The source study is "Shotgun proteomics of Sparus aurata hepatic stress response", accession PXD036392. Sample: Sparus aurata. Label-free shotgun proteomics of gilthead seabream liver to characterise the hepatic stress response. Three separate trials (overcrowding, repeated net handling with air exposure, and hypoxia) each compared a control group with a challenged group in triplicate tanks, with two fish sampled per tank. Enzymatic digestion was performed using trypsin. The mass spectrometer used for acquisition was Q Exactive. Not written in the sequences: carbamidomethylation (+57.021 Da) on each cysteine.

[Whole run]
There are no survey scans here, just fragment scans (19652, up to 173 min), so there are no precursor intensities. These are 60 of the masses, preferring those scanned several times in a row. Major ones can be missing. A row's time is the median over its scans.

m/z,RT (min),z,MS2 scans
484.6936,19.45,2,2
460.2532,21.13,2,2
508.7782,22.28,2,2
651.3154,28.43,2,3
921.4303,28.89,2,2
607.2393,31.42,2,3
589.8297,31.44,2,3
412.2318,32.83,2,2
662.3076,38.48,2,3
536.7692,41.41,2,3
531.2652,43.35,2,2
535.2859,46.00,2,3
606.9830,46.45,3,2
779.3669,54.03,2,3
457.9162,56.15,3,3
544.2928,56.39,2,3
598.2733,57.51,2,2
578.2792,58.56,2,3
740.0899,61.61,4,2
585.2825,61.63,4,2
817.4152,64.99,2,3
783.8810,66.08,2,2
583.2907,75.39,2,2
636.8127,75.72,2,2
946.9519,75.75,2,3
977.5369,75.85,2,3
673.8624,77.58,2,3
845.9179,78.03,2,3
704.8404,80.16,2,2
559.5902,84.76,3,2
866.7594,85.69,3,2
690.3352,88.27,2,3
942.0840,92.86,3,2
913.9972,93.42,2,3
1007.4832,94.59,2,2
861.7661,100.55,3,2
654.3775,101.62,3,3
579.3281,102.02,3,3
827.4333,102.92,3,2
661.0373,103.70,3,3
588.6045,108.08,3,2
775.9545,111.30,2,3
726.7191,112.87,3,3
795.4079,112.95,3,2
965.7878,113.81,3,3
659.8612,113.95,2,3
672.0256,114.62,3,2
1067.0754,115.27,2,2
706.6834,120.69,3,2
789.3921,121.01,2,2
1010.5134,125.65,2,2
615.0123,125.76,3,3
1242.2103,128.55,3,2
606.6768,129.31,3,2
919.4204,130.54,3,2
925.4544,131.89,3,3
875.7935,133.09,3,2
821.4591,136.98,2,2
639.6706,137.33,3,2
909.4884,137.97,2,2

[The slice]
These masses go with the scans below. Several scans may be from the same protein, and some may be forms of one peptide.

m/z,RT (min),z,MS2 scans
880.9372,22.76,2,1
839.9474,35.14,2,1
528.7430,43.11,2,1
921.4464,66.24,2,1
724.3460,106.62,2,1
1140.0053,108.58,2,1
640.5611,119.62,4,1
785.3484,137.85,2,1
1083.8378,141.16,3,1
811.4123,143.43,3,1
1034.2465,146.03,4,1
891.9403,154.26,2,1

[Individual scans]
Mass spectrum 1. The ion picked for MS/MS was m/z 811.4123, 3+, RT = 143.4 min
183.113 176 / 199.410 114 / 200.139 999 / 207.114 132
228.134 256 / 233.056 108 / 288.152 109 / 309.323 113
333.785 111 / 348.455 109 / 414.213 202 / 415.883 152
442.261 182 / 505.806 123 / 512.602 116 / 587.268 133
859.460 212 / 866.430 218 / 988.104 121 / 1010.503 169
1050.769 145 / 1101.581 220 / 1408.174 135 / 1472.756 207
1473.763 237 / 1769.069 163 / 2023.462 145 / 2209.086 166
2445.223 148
Fragment assignments:
| m/z | ion |
|---|---|
| 859.46 | y6 |
| 1101.58 | y8 +LE |
| 1472.76 | y12 |
| 866.43 | y14++ +MQ |
| 228.13 | b2 +NL |
| 414.21 | b3 +W |
| 200.14 | a2 |
| 1473.76 | y12 iso1 |
Leading candidate: NLWSTVMQGSQVLERPSWWK
ID confidence: probable, 90%
From: Acyl-coenzyme A oxidase (ACOX3, A0A671WKM5)

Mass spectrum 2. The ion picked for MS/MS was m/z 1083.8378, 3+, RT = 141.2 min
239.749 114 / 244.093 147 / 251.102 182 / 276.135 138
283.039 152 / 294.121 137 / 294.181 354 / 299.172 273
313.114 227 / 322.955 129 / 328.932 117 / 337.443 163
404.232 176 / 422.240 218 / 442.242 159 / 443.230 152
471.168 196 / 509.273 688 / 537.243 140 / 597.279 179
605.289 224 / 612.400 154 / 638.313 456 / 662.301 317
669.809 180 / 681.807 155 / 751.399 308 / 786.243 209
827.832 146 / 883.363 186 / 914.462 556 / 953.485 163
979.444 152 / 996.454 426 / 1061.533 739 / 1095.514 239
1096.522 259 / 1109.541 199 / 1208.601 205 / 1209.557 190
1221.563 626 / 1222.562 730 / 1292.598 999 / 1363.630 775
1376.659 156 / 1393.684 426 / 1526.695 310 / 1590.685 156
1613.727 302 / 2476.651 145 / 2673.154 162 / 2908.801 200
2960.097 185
Fragment assignments:
| m/z | ion |
|---|---|
| 294.18 | y2 +FK |
| 422.24 | y3 +Q |
| 509.27 | y4 +S |
| 638.31 | y5 +E |
| 751.40 | y6 +L |
| 914.46 | y7 +Y |
| 1061.53 | y8 +F |
| 1221.56 | y9 +C |
| 1292.60 | y10 +A |
| 1363.63 | y11 +A |
| 1526.70 | y12 +Y |
| 1613.73 | y13 +S |
| 299.17 | b3 +GQL |
| 404.23 | y3-H2O |
| 244.09 | int. NE |
| 251.10 | int. SY |
| 276.14 | int. QF |
| 471.17 | int. CFY |
| 1222.56 | y9 iso1 |
Leading candidate: GQLPSFKHGDNIVNESYAACFYLESQFK
ID confidence: probable, 85%

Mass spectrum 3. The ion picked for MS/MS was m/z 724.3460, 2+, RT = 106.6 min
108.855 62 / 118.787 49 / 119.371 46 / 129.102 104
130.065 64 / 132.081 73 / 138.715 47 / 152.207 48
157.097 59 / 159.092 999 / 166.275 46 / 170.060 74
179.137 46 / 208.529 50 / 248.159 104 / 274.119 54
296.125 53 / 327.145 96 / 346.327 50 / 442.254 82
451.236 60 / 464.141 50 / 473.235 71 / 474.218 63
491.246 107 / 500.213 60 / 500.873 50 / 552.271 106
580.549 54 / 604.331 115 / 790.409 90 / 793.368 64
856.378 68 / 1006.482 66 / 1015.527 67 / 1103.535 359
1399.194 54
Fragment assignments:
| m/z | ion |
|---|---|
| 248.16 | y2 +TK |
| 491.25 | y4 +QD |
| 604.33 | y5 +L |
| 790.41 | y6 +W |
| 1006.48 | y8 +SE |
| 1103.54 | y9 +P |
| 552.27 | y9++ |
| 129.10 | y1-H2O |
| 473.24 | y4-H2O |
| 474.22 | y4-NH3 |
| 327.15 | b3-H2O |
| 274.12 | int. SW |
| 500.21 | int. WPSE |
| 159.09 | W immonium |
Leading candidate: ASWPSEWLQDTK
ID confidence: confident, 99%
From: Glutathione S-transferase rho (LOC115578778, A0A671U4W1)

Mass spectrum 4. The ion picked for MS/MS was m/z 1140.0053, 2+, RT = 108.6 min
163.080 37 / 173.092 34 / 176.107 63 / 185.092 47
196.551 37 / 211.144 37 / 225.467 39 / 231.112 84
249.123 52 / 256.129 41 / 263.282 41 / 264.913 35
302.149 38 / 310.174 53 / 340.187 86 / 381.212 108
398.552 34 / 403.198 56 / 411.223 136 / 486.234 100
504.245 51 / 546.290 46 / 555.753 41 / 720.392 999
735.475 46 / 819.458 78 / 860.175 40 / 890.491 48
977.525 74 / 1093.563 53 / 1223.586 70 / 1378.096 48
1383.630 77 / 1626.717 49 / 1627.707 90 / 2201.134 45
Fragment assignments:
| m/z | ion |
|---|---|
| 310.17 | y2 +YK |
| 381.21 | y3 +A |
| 720.39 | y6 +PLE |
| 819.46 | y7 +V |
| 890.49 | y8 +A |
| 977.53 | y9 +S |
| 1223.59 | y11 +MD |
| 1383.63 | y12 +C |
| 1626.72 | y14 +DQ |
| 249.12 | b2 +FT |
| 231.11 | b2-H2O |
| 302.15 | b3-H2O |
| 403.20 | b4-H2O |
| 504.25 | b5-H2O |
| 173.09 | int. TA |
| 211.14 | int. PL |
| 340.19 | int. PLE |
| 411.22 | int. PLEA |
| 1627.71 | y14 iso1 |
Leading candidate: FTATTMDQCMDSAVPLEAYK
ID confidence: confident, 99%
From: Acyl-coenzyme A oxidase (ACOX3, A0A671WKM5)

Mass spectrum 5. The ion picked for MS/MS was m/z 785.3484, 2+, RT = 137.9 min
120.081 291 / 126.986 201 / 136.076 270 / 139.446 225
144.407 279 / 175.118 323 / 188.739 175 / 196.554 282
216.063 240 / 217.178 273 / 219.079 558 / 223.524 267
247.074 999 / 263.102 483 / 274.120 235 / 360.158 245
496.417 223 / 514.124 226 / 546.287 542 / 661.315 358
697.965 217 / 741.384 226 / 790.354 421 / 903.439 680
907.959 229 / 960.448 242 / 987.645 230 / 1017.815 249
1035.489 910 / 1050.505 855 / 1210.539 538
Fragment assignments:
| m/z | ion |
|---|---|
| 175.12 | y1 +R |
| 546.29 | y4 +EEI |
| 661.32 | y5 +D |
| 790.35 | y6 +E |
| 903.44 | y7 +I |
| 1050.51 | y8 +F |
| 1210.54 | y9 +C |
| 247.07 | b2 +DM |
| 360.16 | b3 +L |
| 219.08 | a2 |
| 274.12 | int. LC |
| 120.08 | F immonium |
Leading candidate: DMLCFIEDEEIR
ID confidence: confident, 99%
From: Acyl-coenzyme A oxidase (ACOX3, A0A671WKM5)

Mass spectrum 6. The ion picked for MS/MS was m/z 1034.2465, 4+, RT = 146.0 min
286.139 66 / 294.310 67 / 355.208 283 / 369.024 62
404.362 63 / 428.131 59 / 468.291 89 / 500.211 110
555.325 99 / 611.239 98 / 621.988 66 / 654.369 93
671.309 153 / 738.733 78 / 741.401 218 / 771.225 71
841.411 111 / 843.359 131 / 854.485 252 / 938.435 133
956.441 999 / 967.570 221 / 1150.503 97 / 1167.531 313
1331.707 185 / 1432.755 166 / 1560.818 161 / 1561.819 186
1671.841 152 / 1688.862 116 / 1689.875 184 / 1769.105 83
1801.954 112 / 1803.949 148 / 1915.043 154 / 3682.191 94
Fragment assignments:
| m/z | ion |
|---|---|
| 355.21 | y3 +HAK |
| 468.29 | y4 +L |
| 654.37 | y5 +W |
| 741.40 | y6 +S |
| 854.49 | y7 +L |
| 967.57 | y8 +L |
| 1331.71 | y11 +SNY |
| 1432.76 | y12 +T |
| 1560.82 | y13 +Q |
| 1688.86 | y14 +Q |
| 1801.95 | y15 +L |
| 1915.04 | y16 +L |
| 286.14 | b3 +LGD |
| 555.33 | b5 +LR |
| 841.41 | b8 +GDN |
| 956.44 | b9 +D |
| 1167.53 | b11 +PN |
| 1671.84 | y14-NH3 |
| 938.44 | b9-H2O |
| 1150.50 | b11-NH3 |
| 1561.82 | y13 iso1 |
| 1689.88 | y14 iso1 |
Leading candidate: LGDLRGDNDPNCTYEGDNNVLLQQTSNYLLSWLHAK
ID confidence: probable, 90%
From: Acyl-coenzyme A oxidase (ACOX3, A0A671WKM5)

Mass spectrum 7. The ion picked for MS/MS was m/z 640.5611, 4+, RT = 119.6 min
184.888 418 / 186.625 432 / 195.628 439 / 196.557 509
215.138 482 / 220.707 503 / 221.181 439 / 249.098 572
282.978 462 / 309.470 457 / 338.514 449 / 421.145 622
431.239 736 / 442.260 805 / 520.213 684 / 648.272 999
Fragment assignments:
| m/z | ion |
|---|---|
| 431.24 | y3 +FHK |
| 249.10 | b2 +(pyro)-QH |
| 421.15 | b4 +DG |
| 520.21 | b5 +V |
| 648.27 | b6 +Q |
Leading candidate: (pyro)-QHDGVQIESPLHTVDFLNDFHK
ID confidence: possible, 60%
From: Acyl-coenzyme A oxidase (ACOX3, A0A671WKM5), if the peptide is right

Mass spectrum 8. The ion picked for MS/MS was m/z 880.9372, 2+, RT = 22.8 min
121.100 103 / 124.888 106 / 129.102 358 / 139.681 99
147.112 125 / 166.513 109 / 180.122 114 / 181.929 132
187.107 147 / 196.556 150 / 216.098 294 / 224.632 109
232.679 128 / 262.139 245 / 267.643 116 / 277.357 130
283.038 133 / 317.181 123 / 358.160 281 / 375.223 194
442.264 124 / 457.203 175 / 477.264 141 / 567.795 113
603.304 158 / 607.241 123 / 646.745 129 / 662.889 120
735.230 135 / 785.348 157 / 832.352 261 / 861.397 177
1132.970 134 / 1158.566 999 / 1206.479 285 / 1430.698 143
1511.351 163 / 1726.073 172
Fragment assignments:
| m/z | ion |
|---|---|
| 147.11 | y1 +K |
| 262.14 | y2 +D |
| 375.22 | y3 +L |
| 861.40 | y7 |
| 1158.57 | y10 +PTV |
| 216.10 | b2 +SQ |
| 603.30 | b6 |
| 129.10 | y1-H2O |
| 457.20 | b5-H2O |
| 317.18 | int. STK |
Leading candidate: SQASTKPTVNEQDLDK
ID confidence: probable, 90%
From: vesicle-fusing ATPase (VPS4B, A0A671YY05)

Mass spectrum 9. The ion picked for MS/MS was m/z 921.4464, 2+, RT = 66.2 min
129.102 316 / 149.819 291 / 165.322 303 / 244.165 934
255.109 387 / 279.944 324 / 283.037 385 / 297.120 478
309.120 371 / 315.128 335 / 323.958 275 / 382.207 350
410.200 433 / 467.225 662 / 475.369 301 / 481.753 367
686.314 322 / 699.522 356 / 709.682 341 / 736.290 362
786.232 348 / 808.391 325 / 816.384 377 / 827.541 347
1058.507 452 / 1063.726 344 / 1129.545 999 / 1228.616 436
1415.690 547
Fragment assignments:
| m/z | ion |
|---|---|
| 244.17 | y2 +PK |
| 816.38 | y7 |
| 1058.51 | y9 +EI |
| 1129.55 | y10 +A |
| 1228.62 | y11 +V |
| 315.13 | b4 |
| 129.10 | y1-H2O |
| 297.12 | b4-H2O |
| 410.20 | b5-H2O |
| 467.23 | b6-H2O |
Leading candidate: EAGGLGEVAEINQNTDPK
ID confidence: probable, 90%
From: C1q domain-containing protein (A0A671X089)

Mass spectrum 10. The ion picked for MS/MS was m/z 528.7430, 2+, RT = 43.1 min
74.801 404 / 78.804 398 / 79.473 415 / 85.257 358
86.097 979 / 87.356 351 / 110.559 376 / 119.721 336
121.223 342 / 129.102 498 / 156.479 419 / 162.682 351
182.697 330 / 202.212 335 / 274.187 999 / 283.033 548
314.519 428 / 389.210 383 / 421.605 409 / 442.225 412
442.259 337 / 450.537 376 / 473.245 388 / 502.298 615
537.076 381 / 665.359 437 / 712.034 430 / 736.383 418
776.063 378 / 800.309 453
Fragment assignments:
| m/z | ion |
|---|---|
| 274.19 | y2 +VR |
| 389.21 | y3 +D |
| 502.30 | y4 +L |
| 665.36 | y5 +Y |
| 86.10 | L/I immonium |
Leading candidate: SGSCYLDVR
ID confidence: confident, 99%
From: Fibrillin-1 (FBN1, A0A671W6E2)

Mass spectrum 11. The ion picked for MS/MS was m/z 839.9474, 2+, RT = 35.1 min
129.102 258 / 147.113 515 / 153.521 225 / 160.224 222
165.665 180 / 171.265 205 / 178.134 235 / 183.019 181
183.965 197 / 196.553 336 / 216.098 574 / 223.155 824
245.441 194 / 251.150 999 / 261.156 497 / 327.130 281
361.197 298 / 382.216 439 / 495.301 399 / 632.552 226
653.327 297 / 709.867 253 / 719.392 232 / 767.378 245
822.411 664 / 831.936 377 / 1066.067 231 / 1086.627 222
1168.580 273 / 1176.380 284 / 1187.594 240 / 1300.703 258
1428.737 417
Fragment assignments:
| m/z | ion |
|---|---|
| 147.11 | y1 +K |
| 261.16 | y2 +N |
| 1187.59 | y10 |
| 1428.74 | y12 +QL |
| 251.15 | b2 +HL |
| 653.33 | b11++ |
| 709.87 | b12++ +L |
| 129.10 | y1-H2O |
| 361.20 | b3-H2O |
| 223.16 | a2 |
Leading candidate: HLQLAVRNDEELNK
ID confidence: probable, 90%
From: Histone H2A (A0A671TSD9)

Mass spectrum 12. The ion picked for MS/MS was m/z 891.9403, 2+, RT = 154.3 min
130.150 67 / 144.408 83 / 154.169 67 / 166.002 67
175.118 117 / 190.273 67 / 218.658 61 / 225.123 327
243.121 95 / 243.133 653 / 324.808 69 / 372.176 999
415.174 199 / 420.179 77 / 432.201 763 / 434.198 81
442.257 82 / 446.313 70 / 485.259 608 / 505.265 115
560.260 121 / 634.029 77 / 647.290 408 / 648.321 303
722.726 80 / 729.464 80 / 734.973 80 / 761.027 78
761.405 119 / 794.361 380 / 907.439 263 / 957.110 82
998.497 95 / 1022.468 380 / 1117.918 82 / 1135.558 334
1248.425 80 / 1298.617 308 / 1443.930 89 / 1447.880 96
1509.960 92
Fragment assignments:
| m/z | ion |
|---|---|
| 175.12 | y1 +R |
| 432.20 | y3 +PC |
| 560.26 | y4 +Q |
| 647.29 | y5 +S |
| 794.36 | y6 +F |
| 907.44 | y7 +L |
| 1022.47 | y8 +D |
| 1135.56 | y9 +L |
| 1298.62 | y10 +Y |
| 243.13 | b2 +(ac)-SL |
| 372.18 | b3 +E |
| 485.26 | b4 +L |
| 648.32 | b5 +Y |
| 761.41 | b6 +L |
| 415.17 | y3-NH3 |
| 225.12 | b2-H2O |
| 505.27 | int. LYLD |
Leading candidate: (ac)-SLELYLDLFSQPCR
ID confidence: confident, 99%
From: glutathione transferase (gstt1b, A0A671UWT7)

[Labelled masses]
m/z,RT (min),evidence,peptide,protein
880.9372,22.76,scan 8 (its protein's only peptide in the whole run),SQASTKPTVNEQDLDK,VPS4B (rests on one peptide)
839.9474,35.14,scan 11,HLQLAVRNDEELNK,Histone H2A (A0A671TSD9)
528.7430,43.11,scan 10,SGSCYLDVR,FBN1
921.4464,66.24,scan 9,EAGGLGEVAEINQNTDPK,C1q domain-containing protein (A0A671X089)
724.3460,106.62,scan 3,ASWPSEWLQDTK,Glutathione S-transferase rho (A0A671U4W1)
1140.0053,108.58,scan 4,FTATTMDQCMDSAVPLEAYK,ACOX3
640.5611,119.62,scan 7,(pyro)-QHDGVQIESPLHTVDFLNDFHK (uncertain),"ACOX3, if the peptide is right"
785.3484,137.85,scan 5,DMLCFIEDEEIR,ACOX3
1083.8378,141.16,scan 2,GQLPSFKHGDNIVNESYAACFYLESQFK,-
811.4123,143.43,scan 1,NLWSTVMQGSQVLERPSWWK,ACOX3
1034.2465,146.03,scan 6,LGDLRGDNDPNCTYEGDNNVLLQQTSNYLLSWLHAK,ACOX3
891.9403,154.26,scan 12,(ac)-SLELYLDLFSQPCR,gstt1b

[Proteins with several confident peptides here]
- Scans 1, 4, 5 and 6: 4 peptides of Acyl-coenzyme A oxidase (ACOX3, A0A671WKM5). These scans cover residues 40-51, 444-479, 507-526 and 672-691 of its 707 residues. Scan 7 may belong here too.